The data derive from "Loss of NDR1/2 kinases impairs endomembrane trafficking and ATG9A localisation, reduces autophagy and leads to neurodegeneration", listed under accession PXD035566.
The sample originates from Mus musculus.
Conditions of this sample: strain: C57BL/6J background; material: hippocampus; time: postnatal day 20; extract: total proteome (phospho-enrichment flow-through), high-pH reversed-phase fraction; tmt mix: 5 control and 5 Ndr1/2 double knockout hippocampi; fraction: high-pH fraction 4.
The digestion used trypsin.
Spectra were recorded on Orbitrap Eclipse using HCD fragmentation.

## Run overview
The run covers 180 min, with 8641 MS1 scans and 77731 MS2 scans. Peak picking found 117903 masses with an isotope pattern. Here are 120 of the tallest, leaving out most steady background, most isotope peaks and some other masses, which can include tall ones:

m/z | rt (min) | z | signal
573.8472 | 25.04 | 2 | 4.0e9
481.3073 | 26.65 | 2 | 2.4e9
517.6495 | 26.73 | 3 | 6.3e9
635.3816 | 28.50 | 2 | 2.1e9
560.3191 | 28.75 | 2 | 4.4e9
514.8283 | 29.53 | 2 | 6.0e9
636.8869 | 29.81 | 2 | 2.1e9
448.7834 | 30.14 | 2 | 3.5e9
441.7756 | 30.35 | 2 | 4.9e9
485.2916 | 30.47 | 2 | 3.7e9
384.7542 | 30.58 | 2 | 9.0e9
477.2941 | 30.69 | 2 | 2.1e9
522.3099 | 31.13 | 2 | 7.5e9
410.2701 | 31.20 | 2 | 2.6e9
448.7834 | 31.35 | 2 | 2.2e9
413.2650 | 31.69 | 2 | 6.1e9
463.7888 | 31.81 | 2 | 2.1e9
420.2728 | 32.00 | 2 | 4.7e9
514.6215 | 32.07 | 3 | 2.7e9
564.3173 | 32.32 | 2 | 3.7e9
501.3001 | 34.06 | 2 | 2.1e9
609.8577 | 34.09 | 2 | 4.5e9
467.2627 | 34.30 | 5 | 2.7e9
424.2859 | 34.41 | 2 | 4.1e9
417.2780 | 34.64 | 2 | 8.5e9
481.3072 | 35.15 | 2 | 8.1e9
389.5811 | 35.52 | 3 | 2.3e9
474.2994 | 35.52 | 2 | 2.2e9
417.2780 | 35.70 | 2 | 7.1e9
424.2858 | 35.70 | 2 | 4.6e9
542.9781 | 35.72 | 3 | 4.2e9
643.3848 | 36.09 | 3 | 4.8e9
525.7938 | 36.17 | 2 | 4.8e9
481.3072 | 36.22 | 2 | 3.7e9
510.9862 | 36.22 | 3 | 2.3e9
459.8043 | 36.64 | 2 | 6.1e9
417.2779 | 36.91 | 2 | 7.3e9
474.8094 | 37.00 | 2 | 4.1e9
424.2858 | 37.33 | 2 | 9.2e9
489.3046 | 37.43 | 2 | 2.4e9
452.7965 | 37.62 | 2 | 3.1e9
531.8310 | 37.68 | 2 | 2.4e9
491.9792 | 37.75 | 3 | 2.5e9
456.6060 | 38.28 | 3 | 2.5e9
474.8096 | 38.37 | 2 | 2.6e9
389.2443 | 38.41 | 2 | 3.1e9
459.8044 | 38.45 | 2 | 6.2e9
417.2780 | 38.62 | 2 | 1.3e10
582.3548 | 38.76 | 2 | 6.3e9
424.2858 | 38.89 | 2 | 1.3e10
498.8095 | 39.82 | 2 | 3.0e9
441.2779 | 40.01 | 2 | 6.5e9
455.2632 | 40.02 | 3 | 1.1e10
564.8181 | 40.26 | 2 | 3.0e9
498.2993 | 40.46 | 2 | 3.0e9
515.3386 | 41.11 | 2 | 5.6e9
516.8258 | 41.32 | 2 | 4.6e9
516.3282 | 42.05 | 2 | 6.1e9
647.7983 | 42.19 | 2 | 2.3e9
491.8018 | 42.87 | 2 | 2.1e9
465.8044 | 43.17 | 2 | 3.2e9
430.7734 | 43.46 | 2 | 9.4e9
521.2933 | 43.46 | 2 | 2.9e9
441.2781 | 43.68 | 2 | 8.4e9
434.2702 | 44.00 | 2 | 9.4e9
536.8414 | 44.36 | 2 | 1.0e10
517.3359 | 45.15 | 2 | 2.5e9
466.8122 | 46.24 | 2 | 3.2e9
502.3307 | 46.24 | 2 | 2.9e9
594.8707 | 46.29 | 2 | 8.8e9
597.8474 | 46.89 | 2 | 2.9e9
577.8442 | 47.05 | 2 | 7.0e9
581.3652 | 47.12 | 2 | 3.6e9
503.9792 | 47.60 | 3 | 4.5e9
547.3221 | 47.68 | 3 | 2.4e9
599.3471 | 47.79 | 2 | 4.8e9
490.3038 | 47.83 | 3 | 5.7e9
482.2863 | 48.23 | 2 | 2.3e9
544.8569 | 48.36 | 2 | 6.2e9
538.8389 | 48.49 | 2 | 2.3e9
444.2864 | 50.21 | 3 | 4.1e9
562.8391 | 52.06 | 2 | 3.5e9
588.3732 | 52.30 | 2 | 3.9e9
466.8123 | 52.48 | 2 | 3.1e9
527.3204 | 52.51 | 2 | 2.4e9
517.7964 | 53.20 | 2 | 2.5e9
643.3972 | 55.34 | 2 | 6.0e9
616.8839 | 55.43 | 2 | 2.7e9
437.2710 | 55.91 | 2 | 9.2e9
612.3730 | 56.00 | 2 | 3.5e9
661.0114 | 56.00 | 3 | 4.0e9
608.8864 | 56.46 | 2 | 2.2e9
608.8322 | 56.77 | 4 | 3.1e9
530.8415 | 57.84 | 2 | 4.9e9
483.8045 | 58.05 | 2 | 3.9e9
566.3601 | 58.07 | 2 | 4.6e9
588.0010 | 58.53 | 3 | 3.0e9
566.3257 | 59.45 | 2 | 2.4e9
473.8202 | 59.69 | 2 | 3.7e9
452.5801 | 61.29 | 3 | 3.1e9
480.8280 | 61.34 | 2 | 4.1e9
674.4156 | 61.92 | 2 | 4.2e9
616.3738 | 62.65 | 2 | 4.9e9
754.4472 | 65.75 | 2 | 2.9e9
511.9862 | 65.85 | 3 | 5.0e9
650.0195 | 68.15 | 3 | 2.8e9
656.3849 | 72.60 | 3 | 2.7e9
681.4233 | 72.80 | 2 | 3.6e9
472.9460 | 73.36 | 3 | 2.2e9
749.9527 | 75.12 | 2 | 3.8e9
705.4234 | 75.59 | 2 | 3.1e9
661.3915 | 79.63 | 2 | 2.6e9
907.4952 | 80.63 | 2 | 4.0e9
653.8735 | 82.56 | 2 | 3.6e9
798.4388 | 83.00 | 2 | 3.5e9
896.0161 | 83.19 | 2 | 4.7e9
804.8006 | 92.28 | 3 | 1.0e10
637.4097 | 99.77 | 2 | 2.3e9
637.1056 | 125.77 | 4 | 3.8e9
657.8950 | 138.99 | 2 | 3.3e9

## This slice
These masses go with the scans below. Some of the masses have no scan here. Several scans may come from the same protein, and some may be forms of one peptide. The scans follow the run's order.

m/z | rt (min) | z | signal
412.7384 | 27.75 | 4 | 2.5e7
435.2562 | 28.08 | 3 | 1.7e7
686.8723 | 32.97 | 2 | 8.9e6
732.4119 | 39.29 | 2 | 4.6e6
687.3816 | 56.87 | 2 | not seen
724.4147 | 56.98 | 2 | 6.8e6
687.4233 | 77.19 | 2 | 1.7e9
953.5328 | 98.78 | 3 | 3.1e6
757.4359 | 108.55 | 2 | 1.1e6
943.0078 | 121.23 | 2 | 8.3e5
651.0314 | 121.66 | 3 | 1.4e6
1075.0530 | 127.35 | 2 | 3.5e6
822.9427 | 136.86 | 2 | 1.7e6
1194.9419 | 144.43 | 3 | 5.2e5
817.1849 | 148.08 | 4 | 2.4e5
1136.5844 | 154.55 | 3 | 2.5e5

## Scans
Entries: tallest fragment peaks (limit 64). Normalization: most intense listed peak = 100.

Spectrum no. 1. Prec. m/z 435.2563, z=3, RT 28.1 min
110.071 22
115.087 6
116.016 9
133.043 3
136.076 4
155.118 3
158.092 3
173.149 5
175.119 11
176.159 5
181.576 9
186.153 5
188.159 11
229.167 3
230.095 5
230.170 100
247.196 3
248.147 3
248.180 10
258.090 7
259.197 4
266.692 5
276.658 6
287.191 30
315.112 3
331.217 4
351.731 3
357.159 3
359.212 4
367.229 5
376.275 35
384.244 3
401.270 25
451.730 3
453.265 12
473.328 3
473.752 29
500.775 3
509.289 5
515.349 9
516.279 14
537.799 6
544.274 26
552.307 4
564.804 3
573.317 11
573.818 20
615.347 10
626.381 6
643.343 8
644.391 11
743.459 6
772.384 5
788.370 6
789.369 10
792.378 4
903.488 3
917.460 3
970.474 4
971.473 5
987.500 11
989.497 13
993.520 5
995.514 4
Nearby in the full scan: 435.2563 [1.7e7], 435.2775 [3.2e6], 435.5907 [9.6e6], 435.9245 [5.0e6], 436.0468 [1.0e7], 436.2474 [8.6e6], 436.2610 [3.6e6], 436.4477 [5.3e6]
Putative peptide: (+229.16)-GPC(+57.02)VERK(+229.16)
Match probability: 99%
Alternatives: n/a
From: Stannin (Snn, P61807)
Identified fragments: 133.04 -> imm. C(cam) | 230.17 -> intact tag | 259.20 -> a1 | 266.69 -> y2++ | 287.19 -> b1 | 331.22 -> y3++ | 357.16 -> PC(+57.02)V internal | 376.28 -> y1 | 384.24 -> b2 | 500.78 -> y6-NH3++ | 509.29 -> y6++ | 515.35 -> y2-NH3 | 516.28 -> a3 | 544.27 -> b3 | 615.35 -> a4 | 643.34 -> b4 | 644.39 -> y3-NH3 | 743.46 -> y4-NH3 | 772.38 -> b5 | 903.49 -> y5-NH3

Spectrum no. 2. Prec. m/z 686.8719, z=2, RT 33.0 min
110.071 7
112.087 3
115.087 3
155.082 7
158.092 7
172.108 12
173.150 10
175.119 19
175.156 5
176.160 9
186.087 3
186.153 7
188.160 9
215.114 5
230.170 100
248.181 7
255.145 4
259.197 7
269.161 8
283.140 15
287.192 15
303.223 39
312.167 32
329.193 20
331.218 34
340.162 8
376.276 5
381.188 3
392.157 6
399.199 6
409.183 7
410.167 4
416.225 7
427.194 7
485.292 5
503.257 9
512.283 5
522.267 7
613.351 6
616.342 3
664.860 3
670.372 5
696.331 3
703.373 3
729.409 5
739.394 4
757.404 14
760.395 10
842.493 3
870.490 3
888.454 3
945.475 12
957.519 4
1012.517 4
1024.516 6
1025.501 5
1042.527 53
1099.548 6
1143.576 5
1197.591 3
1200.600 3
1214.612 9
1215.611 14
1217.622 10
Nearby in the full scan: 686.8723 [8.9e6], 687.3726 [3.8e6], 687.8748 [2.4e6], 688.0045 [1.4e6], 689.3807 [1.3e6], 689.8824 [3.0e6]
Putative peptide: (+229.16)-TPGQGSISSPGR
Match probability: 99%
Alternatives: n/a
From: Proline rich 36 (Prr36, E9PV26)
Identified fragments: 112.09 -> imm. R-NH3 | 155.08 -> PG internal | 158.09 -> y1-NH3 | 175.12 -> y1 | 186.09 -> GQ internal | 215.11 -> y2-NH3 | 230.17 -> intact tag | 283.14 -> PGQ internal | 303.22 -> a1 | 312.17 -> y3-NH3 | 329.19 -> y3 | 331.22 -> b1 | 340.16 -> PGQG internal | 399.20 -> y4-NH3 | 416.23 -> y4 | 427.19 -> PGQGS internal | 485.29 -> b3 | 503.26 -> y5 | 613.35 -> b4 | 616.34 -> y6 | 670.37 -> b5 | 703.37 -> y7 | 729.41 -> a6 | 739.39 -> b6-H2O | 757.40 -> b6 | 760.40 -> y8 | 842.49 -> a7 | 870.49 -> b7 | 888.45 -> y9 | 945.48 -> y10 | 957.52 -> b8 | 1024.52 -> y11-H2O | 1025.50 -> y11-NH3 | 1042.53 -> y11

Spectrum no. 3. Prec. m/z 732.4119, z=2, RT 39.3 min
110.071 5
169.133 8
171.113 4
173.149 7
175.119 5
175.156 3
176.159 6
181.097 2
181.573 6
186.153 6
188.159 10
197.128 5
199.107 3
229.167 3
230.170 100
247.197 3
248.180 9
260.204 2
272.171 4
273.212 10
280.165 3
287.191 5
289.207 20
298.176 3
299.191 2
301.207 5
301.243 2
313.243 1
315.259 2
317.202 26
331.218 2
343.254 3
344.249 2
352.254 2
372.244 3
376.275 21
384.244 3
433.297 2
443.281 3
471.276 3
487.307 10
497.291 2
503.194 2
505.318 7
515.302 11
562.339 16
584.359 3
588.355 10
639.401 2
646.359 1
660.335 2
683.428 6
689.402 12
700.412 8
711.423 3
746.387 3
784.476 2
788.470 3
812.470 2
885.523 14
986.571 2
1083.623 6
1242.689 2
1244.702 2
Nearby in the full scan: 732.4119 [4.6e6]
Putative peptide: (+229.16)-SPTPVTM(+15.99)EK(+229.16)
Match probability: 99%
Alternatives: n/a
From: Transmembrane protein 100 (Tmem100, Q9CQG9)
Identified fragments: 230.17 -> intact tag | 280.17 -> TPV-H2O internal | 289.21 -> a1 | 298.18 -> TPV internal | 317.20 -> b1 | 376.28 -> y1 | 487.31 -> a3 | 497.29 -> b3-H2O | 505.32 -> y2 | 515.30 -> b3 | 588.36 -> y3-CH4SO | 683.43 -> a5 | 689.40 -> y4-CH4SO | 700.41 -> precursor-CH4SO++ | 711.42 -> b5 | 784.48 -> a6 | 788.47 -> y5-CH4SO | 812.47 -> b6 | 885.52 -> y6-CH4SO | 986.57 -> y7-CH4SO | 1083.62 -> y8-CH4SO

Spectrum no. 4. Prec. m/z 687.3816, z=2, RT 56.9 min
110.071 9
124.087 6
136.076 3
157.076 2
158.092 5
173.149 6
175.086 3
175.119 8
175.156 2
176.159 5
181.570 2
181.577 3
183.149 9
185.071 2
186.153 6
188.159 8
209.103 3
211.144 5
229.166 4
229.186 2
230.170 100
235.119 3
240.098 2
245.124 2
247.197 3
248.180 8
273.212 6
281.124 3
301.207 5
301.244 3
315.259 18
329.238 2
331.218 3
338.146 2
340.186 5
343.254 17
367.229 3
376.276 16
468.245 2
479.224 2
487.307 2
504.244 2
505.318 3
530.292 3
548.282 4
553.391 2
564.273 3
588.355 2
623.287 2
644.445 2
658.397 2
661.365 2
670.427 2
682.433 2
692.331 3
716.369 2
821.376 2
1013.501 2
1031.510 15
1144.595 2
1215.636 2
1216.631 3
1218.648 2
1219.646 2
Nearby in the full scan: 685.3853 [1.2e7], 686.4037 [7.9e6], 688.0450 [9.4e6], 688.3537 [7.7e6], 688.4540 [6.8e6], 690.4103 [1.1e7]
Putative peptide: (+229.16)-LPLEQGTGSSR
Match probability: 99%
Alternatives: n/a
From: Cadherin EGF LAG seven-pass G-type receptor 2 (Celsr2, Q9R0M0)
Identified fragments: 158.09 -> y1-NH3 | 175.12 -> y1 | 230.17 -> intact tag | 245.12 -> y2-NH3 | 315.26 -> a1 | 340.19 -> PLE internal | 343.25 -> b1 | 468.25 -> PLEQ internal | 553.39 -> b3 | 564.27 -> y6 | 682.43 -> b4 | 692.33 -> y7 | 821.38 -> y8 | 1013.50 -> y10-H2O | 1031.51 -> y10

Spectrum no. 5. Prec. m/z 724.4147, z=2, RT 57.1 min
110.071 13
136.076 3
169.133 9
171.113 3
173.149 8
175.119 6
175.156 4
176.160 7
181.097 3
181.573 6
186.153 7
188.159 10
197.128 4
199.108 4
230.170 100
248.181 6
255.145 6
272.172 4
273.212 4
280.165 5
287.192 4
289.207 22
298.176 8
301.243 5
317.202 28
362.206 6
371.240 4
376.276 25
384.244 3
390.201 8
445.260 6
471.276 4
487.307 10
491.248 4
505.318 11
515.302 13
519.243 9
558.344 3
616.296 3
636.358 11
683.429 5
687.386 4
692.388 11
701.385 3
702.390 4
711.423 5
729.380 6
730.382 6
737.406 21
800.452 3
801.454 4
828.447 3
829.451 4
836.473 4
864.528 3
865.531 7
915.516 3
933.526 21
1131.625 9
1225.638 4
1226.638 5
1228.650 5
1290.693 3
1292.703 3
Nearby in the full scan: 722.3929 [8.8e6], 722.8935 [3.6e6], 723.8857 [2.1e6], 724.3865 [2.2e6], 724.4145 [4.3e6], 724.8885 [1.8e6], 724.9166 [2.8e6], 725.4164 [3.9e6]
Compared with scan 3, the neutral mass is about 15.99 Da lighter. Shared peaks include scan 3's b1, b3, b5, y1 and y2.
Putative peptide: (+229.16)-SPTPVTMEK(+229.16)
Match probability: 99%
Alternatives: n/a
From: Transmembrane protein 100 (Tmem100, Q9CQG9)
Identified fragments: 230.17 -> intact tag | 280.17 -> TPV-H2O internal | 289.21 -> a1 | 298.18 -> TPV internal | 317.20 -> b1 | 376.28 -> y1 | 487.31 -> a3 | 505.32 -> y2 | 515.30 -> b3 | 636.36 -> y3 | 683.43 -> a5 | 711.42 -> b5 | 737.41 -> y4 | 836.47 -> y5 | 915.52 -> y6-H2O | 933.53 -> y6 | 1131.63 -> y8
Probable second peptide in the scan: (+229.16)-C(+57.02)EPIVM(+15.99)TVPR, charge 2, m/z 723.89; its peaks: 175.12 -> y1 | 272.17 -> y2 | 371.24 -> y3 | 519.24 -> b2 | 616.30 -> b3 | 729.38 -> b4 | 828.45 -> b5

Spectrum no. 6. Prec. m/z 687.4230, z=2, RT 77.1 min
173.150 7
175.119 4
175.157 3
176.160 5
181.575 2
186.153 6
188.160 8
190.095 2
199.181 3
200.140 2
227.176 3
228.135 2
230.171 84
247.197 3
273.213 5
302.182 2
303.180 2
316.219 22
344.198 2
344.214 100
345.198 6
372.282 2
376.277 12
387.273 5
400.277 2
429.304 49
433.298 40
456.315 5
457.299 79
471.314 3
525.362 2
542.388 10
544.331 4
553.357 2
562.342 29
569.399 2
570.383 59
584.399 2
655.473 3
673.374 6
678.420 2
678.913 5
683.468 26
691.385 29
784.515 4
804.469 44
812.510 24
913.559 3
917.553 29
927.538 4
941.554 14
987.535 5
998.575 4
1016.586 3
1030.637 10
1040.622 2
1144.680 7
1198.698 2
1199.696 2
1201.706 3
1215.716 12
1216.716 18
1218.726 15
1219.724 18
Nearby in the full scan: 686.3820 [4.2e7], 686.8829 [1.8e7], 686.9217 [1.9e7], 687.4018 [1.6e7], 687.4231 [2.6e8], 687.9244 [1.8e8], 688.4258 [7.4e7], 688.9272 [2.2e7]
Putative peptide: (+229.16)-NIILEEGK(+229.16)
Match probability: 99%
Alternatives: n/a
From: Cofilin-1 (Cfl1, P18760)
Identified fragments: 199.18 -> II-CO internal | 227.18 -> II internal | 230.17 -> intact tag | 316.22 -> a1 | 344.21 -> b1 | 376.28 -> y1 | 429.30 -> a2 | 433.30 -> y2 | 457.30 -> b2 | 542.39 -> a3 | 544.33 -> y3-H2O | 553.36 -> b3-NH3 | 562.34 -> y3 | 570.38 -> b3 | 655.47 -> a4 | 673.37 -> y4-H2O | 678.42 -> precursor-H2O++ | 678.91 -> precursor-NH3++ | 683.47 -> b4 | 691.39 -> y4 | 784.52 -> a5 | 804.47 -> y5 | 812.51 -> b5 | 913.56 -> a6 | 917.55 -> y6 | 941.55 -> b6 | 998.58 -> b7 | 1030.64 -> y7

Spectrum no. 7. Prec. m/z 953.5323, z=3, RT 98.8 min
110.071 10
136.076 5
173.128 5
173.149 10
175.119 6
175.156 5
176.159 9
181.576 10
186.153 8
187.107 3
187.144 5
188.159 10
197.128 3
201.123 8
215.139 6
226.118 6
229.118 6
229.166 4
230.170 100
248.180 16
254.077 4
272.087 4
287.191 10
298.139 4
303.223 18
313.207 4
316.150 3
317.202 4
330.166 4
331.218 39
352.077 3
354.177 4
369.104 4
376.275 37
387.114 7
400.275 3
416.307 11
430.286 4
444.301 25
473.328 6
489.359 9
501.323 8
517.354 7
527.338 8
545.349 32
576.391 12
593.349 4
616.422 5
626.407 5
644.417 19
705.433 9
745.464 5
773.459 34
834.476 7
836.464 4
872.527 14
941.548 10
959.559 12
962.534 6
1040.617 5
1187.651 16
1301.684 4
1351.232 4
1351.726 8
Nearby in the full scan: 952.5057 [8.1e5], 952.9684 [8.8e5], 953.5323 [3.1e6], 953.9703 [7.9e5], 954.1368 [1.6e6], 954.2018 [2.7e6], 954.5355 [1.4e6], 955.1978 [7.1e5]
Putative peptide: (+229.16)-TLTVEVSVETIRNPQQEESLK(+229.16)
Match probability: 99%
Alternatives: n/a
From: BAG family molecular chaperone regulator 2 (Bag2, Q91YN9)
Identified fragments: 173.13 -> TV-CO internal | 187.11 -> VS internal | 187.14 -> LT-CO internal | 197.13 -> LT-H2O internal | 201.12 -> TV internal | 215.14 -> LT internal | 226.12 -> PQ internal | 229.12 -> VE internal | 230.17 -> intact tag | 298.14 -> EVS-H2O internal | 303.22 -> a1 | 316.15 -> EVS internal | 330.17 -> TVE internal | 331.22 -> b1 | 354.18 -> PQQ internal | 376.28 -> y1 | 416.31 -> a2 | 444.30 -> b2 | 489.36 -> y2 | 517.35 -> a3 | 527.34 -> b3-H2O | 545.35 -> b3 | 576.39 -> y3 | 616.42 -> a4 | 626.41 -> b4-H2O | 644.42 -> b4 | 705.43 -> y4 | 745.46 -> a5 | 773.46 -> b5 | 834.48 -> y5 | 872.53 -> b6 | 941.55 -> b7-H2O | 959.56 -> b7 | 962.53 -> y6 | 1040.62 -> b8-H2O | 1301.68 -> y9

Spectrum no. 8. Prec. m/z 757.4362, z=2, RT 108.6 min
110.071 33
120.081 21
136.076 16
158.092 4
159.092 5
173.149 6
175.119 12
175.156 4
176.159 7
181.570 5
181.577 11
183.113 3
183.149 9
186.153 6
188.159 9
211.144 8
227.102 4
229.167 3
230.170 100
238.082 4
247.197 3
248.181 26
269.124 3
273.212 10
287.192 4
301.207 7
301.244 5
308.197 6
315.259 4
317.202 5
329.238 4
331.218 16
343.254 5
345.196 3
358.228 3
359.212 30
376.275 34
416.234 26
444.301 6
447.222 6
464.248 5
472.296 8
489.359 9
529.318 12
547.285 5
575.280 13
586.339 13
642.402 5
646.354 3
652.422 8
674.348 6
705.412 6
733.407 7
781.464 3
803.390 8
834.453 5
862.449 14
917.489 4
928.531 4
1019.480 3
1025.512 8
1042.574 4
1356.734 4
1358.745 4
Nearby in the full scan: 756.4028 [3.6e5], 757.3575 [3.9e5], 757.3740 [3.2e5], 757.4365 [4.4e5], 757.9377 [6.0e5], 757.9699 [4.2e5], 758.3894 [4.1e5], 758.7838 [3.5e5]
Putative peptide: (+229.16)-EINFEYLK(+229.16)
Match probability: 99%
Alternatives: n/a
From: Golgin subfamily A member 1 (Golga1, Q9CW79)
Identified fragments: 120.08 -> imm. F | 136.08 -> imm. Y | 230.17 -> intact tag | 331.22 -> a1 | 359.21 -> b1 | 376.28 -> y1 | 444.30 -> a2 | 472.30 -> b2 | 489.36 -> y2 | 586.34 -> b3 | 652.42 -> y3 | 705.41 -> a4 | 733.41 -> b4 | 781.46 -> y4 | 834.45 -> a5 | 862.45 -> b5 | 928.53 -> y5 | 1025.51 -> b6 | 1042.57 -> y6

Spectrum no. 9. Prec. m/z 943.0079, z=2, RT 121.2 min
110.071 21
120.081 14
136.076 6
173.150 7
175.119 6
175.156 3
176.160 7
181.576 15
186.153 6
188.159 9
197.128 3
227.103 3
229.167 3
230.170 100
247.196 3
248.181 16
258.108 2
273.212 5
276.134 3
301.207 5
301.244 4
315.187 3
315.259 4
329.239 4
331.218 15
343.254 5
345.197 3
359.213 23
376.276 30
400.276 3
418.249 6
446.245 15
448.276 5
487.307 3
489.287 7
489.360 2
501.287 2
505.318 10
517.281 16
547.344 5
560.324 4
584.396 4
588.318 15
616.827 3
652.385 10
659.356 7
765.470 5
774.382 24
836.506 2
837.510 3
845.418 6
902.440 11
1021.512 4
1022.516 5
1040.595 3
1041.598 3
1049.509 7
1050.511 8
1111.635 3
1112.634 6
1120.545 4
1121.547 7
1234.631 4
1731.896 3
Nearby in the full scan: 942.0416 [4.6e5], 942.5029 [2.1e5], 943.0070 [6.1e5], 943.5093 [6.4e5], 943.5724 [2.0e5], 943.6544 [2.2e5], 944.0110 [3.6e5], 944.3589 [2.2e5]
Putative peptide: (+229.16)-ESAAADAGFALFEK(+229.16)
Match probability: 99%
Alternatives: n/a
From: RNA-binding protein 5 (Rbm5, Q91YE7)
Identified fragments: 120.08 -> imm. F | 230.17 -> intact tag | 258.11 -> AAD internal | 276.13 -> AGF internal | 331.22 -> a1 | 359.21 -> b1 | 376.28 -> y1 | 418.25 -> a2 | 446.25 -> b2 | 487.31 -> y2-H2O | 489.29 -> a3 | 505.32 -> y2 | 517.28 -> b3 | 560.32 -> a4 | 588.32 -> b4 | 652.39 -> y3 | 659.36 -> b5 | 765.47 -> y4 | 774.38 -> b6 | 836.51 -> y5 | 845.42 -> b7 | 902.44 -> b8 | 1021.51 -> a9 | 1022.52 -> a9 iso1 | 1040.60 -> y7 | 1041.60 -> y7 iso1 | 1049.51 -> b9 | 1050.51 -> b9 iso1 | 1111.64 -> y8 | 1120.55 -> b10

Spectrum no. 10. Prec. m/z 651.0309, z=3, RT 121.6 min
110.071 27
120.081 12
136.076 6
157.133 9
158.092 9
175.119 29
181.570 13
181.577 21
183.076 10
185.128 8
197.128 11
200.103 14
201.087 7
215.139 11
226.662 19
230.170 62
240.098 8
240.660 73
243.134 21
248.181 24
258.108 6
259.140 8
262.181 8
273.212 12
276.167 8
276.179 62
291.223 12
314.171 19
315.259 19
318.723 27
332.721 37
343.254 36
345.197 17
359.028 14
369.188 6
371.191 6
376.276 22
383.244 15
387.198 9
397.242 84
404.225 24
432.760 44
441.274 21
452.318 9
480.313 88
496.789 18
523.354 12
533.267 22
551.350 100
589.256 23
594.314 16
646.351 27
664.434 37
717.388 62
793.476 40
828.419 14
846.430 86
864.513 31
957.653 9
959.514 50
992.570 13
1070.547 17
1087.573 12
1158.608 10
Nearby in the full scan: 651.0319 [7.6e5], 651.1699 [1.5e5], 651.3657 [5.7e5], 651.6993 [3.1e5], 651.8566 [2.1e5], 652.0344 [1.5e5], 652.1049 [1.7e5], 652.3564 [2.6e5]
Putative peptide: (+229.16)-IHALEAQIEALEQTR
Match probability: 99%
Alternatives: n/a
From: Golgin subfamily A member 1 (Golga1, Q9CW79)
Identified fragments: 110.07 -> imm. H | 157.13 -> AL-CO internal | 158.09 -> y1-NH3 | 175.12 -> y1 | 183.08 -> EA-H2O internal | 185.13 -> AL internal | 200.10 -> AQ internal | 201.09 -> EA internal | 215.14 -> LE-CO internal | 230.17 -> intact tag | 240.10 -> EQ-H2O internal | 240.66 -> b2++ | 243.13 -> LE internal | 258.11 -> EQ internal | 259.14 -> y2-NH3 | 276.17 -> y2 | 276.18 -> b3++ | 314.17 -> ALE internal | 315.26 -> a1 | 332.72 -> b4++ | 343.25 -> b1 | 371.19 -> QIE internal | 387.20 -> y3-NH3 | 397.24 -> b5++ | 404.23 -> y3 | 432.76 -> b6++ | 452.32 -> a2 | 480.31 -> b2 | 496.79 -> b7++ | 523.35 -> a3 | 533.27 -> y4 | 551.35 -> b3 | 646.35 -> y5 | 664.43 -> b4 | 717.39 -> y6 | 793.48 -> b5 | 828.42 -> y7-H2O | 846.43 -> y7 | 864.51 -> b6 | 959.51 -> y8 | 992.57 -> b7 | 1070.55 -> y9-NH3 | 1087.57 -> y9 | 1158.61 -> y10

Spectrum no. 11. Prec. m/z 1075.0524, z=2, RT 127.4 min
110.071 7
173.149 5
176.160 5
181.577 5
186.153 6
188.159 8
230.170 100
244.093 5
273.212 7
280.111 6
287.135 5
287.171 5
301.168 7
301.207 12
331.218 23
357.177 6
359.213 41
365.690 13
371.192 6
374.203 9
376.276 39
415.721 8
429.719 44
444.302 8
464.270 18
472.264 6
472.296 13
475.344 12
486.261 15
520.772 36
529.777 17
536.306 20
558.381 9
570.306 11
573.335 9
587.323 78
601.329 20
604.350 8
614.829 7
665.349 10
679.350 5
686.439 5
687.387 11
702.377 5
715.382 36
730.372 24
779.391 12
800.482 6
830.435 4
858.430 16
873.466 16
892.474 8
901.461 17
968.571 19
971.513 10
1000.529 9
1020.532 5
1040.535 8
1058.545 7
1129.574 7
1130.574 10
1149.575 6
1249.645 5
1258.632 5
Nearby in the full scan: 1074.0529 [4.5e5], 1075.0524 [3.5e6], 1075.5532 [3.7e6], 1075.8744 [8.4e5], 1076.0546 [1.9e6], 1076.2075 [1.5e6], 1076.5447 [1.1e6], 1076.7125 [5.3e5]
Putative peptide: (+229.16)-ELDQWVEQLNEC(+57.02)K(+229.16)
Match probability: 99%
Alternatives: n/a
From: Serine/threonine-protein phosphatase 2A catalytic subunit beta isoform (Ppp2cb, P62715)
Identified fragments: 230.17 -> intact tag | 331.22 -> a1 | 357.18 -> LDQ internal | 359.21 -> b1 | 371.19 -> EQL internal | 376.28 -> y1 | 444.30 -> a2 | 472.30 -> b2 | 536.31 -> y2 | 587.32 -> b3 | 665.35 -> y3 | 687.39 -> a4 | 715.38 -> b4 | 779.39 -> y4 | 873.47 -> a5 | 892.47 -> y5 | 901.46 -> b5 | 1000.53 -> b6 | 1020.53 -> y6 | 1129.57 -> b7 | 1149.58 -> y7
Probable second peptide in the scan: (+229.16)-AYHEQLSVAEITNAC(+57.02)FEPANQM(+15.99)VK(+229.16), charge 3, m/z 1075.54; its peaks: 464.27 -> b2 | 475.34 -> y2 | 601.33 -> b3 | 730.37 -> b4 | 858.43 -> b5 | 971.51 -> b6 | 1058.55 -> b7

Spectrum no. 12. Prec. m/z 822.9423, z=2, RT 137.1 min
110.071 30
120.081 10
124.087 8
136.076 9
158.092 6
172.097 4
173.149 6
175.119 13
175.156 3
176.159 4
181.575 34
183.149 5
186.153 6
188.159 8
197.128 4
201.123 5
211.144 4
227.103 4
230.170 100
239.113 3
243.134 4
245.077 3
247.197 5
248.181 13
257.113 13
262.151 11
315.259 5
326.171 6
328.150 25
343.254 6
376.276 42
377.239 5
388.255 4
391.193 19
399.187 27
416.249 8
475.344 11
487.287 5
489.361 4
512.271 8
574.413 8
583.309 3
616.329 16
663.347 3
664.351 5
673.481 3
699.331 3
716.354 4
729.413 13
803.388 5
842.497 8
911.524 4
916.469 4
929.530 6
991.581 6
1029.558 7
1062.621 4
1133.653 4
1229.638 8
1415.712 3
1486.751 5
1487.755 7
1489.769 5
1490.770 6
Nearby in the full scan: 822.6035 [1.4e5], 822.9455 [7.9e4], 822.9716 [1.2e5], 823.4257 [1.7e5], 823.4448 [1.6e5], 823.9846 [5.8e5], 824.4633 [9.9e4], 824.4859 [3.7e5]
Putative peptide: (+229.16)-WAELLSPLDESR
Match probability: 99%
Alternatives: n/a
From: Proline rich 36 (Prr36, E9PV26)
Identified fragments: 158.09 -> y1-NH3 | 175.12 -> y1 | 230.17 -> intact tag | 262.15 -> y2 | 326.17 -> PLD internal | 388.26 -> a1 | 391.19 -> y3 | 416.25 -> b1 | 487.29 -> b2 | 616.33 -> b3 | 699.33 -> y6-NH3 | 716.35 -> y6 | 729.41 -> b4 | 803.39 -> y7 | 842.50 -> b5 | 911.52 -> b6-H2O | 916.47 -> y8 | 929.53 -> b6 | 1029.56 -> y9 | 1229.64 -> y11

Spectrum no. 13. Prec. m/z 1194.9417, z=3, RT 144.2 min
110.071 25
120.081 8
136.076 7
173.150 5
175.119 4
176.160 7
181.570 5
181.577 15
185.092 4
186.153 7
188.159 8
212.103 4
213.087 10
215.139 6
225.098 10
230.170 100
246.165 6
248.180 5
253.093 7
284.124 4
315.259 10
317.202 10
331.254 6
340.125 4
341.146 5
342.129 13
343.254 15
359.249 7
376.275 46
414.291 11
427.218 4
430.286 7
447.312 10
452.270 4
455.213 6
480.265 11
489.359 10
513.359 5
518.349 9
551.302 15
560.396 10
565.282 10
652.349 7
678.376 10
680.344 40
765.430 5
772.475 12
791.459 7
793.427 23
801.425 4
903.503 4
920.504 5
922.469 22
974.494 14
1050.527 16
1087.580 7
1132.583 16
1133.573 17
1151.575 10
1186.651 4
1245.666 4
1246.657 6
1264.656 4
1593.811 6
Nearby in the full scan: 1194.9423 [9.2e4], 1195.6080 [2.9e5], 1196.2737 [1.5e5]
Putative peptide: unassigned
A peptide near this m/z would explain some peaks: (+229.16)-SYAEIEQTITLDHSEGFSVLPDELC(+57.02)AAK(+229.16), charge 3, m/z 1194.61; its peaks: 376.28 -> y1 | 447.31 -> y2 | 480.27 -> b2 | 518.35 -> y3 | 551.30 -> b3 | 678.38 -> y4 | 680.34 -> b4 | 791.46 -> y5 | 793.43 -> b5 | 920.50 -> y6 | 922.47 -> b6 | 1050.53 -> b7 | 1132.58 -> y8 | 1151.58 -> b8 | 1245.67 -> y9 | 1264.66 -> b9 | 1593.81 -> b12

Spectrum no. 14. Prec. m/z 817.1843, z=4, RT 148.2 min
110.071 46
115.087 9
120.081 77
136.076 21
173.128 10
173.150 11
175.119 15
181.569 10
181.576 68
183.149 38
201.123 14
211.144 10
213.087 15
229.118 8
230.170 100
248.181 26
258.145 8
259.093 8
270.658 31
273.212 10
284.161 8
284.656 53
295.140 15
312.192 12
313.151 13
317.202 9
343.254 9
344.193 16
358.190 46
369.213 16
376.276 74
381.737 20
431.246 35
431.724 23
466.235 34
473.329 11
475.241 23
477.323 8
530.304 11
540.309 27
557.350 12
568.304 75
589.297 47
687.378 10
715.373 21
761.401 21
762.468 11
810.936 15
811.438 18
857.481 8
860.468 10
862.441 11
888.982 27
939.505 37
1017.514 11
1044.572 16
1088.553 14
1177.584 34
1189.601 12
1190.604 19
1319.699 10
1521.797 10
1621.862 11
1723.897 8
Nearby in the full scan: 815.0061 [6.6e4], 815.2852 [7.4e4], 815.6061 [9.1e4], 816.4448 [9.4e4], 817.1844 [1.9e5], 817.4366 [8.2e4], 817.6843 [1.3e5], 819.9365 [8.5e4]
Putative peptide: (+229.16)-SNHFFSLDPITGVVTTAEELDRETK(+229.16) as its M+1 isotope
Match probability: 99%
Alternatives: n/a
From: Cadherin EGF LAG seven-pass G-type receptor 2 (Celsr2, Q9R0M0)
Identified fragments: 110.07 -> imm. H | 120.08 -> imm. F | 173.13 -> SL-CO internal | 183.15 -> PI-CO internal | 201.12 -> SL internal | 211.14 -> PI internal | 213.09 -> DP internal | 229.12 -> LD internal | 230.17 -> intact tag | 258.15 -> TGV internal | 259.09 -> EE internal | 284.66 -> b3++ | 312.19 -> PIT internal | 317.20 -> b1 | 358.19 -> b4++ | 369.21 -> PITG internal | 376.28 -> y1 | 381.74 -> y4++ | 431.25 -> b2 | 431.72 -> b5++ | 466.24 -> b6-H2O++ | 475.24 -> b6++ | 477.32 -> y2 | 540.31 -> a3 | 568.30 -> b3 | 589.30 -> b8++ | 687.38 -> a4 | 715.37 -> b4 | 761.40 -> y11++ | 762.47 -> y4 | 810.94 -> y12++ | 811.44 -> y12++ iso1 | 860.47 -> y13++ | 862.44 -> b5 | 888.98 -> y14++ | 939.51 -> y15++ | 1044.57 -> y17++ | 1177.58 -> b8 | 1319.70 -> y9 | 1521.80 -> y11

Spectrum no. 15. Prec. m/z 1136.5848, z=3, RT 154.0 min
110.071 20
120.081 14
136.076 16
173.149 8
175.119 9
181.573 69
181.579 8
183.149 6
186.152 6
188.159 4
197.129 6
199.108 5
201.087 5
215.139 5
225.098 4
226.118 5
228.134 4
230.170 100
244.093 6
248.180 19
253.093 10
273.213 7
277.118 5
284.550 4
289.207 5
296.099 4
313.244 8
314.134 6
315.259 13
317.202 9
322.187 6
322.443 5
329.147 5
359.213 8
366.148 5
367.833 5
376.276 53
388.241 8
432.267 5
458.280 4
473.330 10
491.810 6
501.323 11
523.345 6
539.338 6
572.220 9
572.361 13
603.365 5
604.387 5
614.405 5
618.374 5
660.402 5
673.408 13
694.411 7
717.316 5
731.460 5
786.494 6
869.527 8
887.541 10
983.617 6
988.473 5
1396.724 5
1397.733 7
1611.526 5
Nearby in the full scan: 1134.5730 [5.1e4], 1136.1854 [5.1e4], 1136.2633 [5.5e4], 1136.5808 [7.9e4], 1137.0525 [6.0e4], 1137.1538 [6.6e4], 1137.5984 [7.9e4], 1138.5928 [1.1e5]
Putative peptide: (+229.16)-SALATLTILVTDTN(+0.98)DHDPVFEQQEYK(+229.16)
Match probability: 60%
Alternatives: (+229.16)-SALATLTILVTDTNDHDPVFEQQEYK(+229.16) as its M+1 isotope 10%; (+229.16)-SALATLTILVTDTNDHDPVFEQQ(+0.98)EYK(+229.16) 10%; (+229.16)-SALATLTILVTDTNDHDPVFEQ(+0.98)QEYK(+229.16) 10%
Either deamidation, or the instrument picked a heavier isotope.
From: Cadherin EGF LAG seven-pass G-type receptor 2 (Celsr2, Q9R0M0)
Identified fragments (best match): 110.07 -> imm. H | 120.08 -> imm. F | 136.08 -> imm. Y | 230.17 -> intact tag | 289.21 -> a1 | 317.20 -> b1 | 376.28 -> y1 | 388.24 -> b2 | 473.33 -> a3 | 501.32 -> b3 | 539.34 -> y2 | 572.36 -> b4 | 673.41 -> b5 | 786.49 -> b6 | 869.53 -> b7-H2O | 887.54 -> b7 | 1396.72 -> y9 | 1397.73 -> y9 iso1

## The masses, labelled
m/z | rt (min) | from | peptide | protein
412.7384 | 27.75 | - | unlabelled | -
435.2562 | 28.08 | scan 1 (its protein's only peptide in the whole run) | (+229.16)-GPC(+57.02)VERK(+229.16) | Snn (rests on one peptide)
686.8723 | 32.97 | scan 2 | (+229.16)-TPGQGSISSPGR | Prr36
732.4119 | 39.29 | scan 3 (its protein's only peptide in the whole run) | (+229.16)-SPTPVTM(+15.99)EK(+229.16) | Tmem100 (rests on one peptide)
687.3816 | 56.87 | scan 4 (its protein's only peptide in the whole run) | (+229.16)-LPLEQGTGSSR | Celsr2 (rests on one peptide)
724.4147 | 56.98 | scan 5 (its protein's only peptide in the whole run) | (+229.16)-SPTPVTMEK(+229.16) | Tmem100 (rests on one peptide)
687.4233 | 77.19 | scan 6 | (+229.16)-NIILEEGK(+229.16) | Cfl1
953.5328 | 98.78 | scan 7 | (+229.16)-TLTVEVSVETIRNPQQEESLK(+229.16) | Bag2
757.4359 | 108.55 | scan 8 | (+229.16)-EINFEYLK(+229.16) | Golga1
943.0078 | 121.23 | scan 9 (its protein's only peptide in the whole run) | (+229.16)-ESAAADAGFALFEK(+229.16) | Rbm5 (rests on one peptide)
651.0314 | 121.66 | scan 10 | (+229.16)-IHALEAQIEALEQTR | Golga1
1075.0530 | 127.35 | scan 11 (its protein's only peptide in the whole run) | (+229.16)-ELDQWVEQLNEC(+57.02)K(+229.16) | Ppp2cb (rests on one peptide)
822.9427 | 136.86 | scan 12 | (+229.16)-WAELLSPLDESR | Prr36
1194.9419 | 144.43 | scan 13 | unlabelled | -
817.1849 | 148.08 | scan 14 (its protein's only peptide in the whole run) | (+229.16)-SNHFFSLDPITGVVTTAEELDRETK(+229.16) as its M+1 isotope | Celsr2 (rests on one peptide)
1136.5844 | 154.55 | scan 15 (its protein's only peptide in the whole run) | (+229.16)-SALATLTILVTDTN(+0.98)DHDPVFEQQEYK(+229.16) (uncertain) | Celsr2 (rests on one peptide)

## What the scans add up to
- Scans 2 and 12: 2 peptides of Proline rich 36 (Prr36, E9PV26). These scans cover residues 139-150 and 1057-1068 of its 1098 residues.
- Scans 4, 14 and 15: 3 peptides of Cadherin EGF LAG seven-pass G-type receptor 2 (Celsr2, Q9R0M0). These scans cover residues 228-252, 270-295 and 2852-2862 of its 2919 residues.
- Scans 8 and 10: 2 peptides of Golgin subfamily A member 1 (Golga1, Q9CW79). These scans cover residues 412-426 and 683-690 of its 758 residues.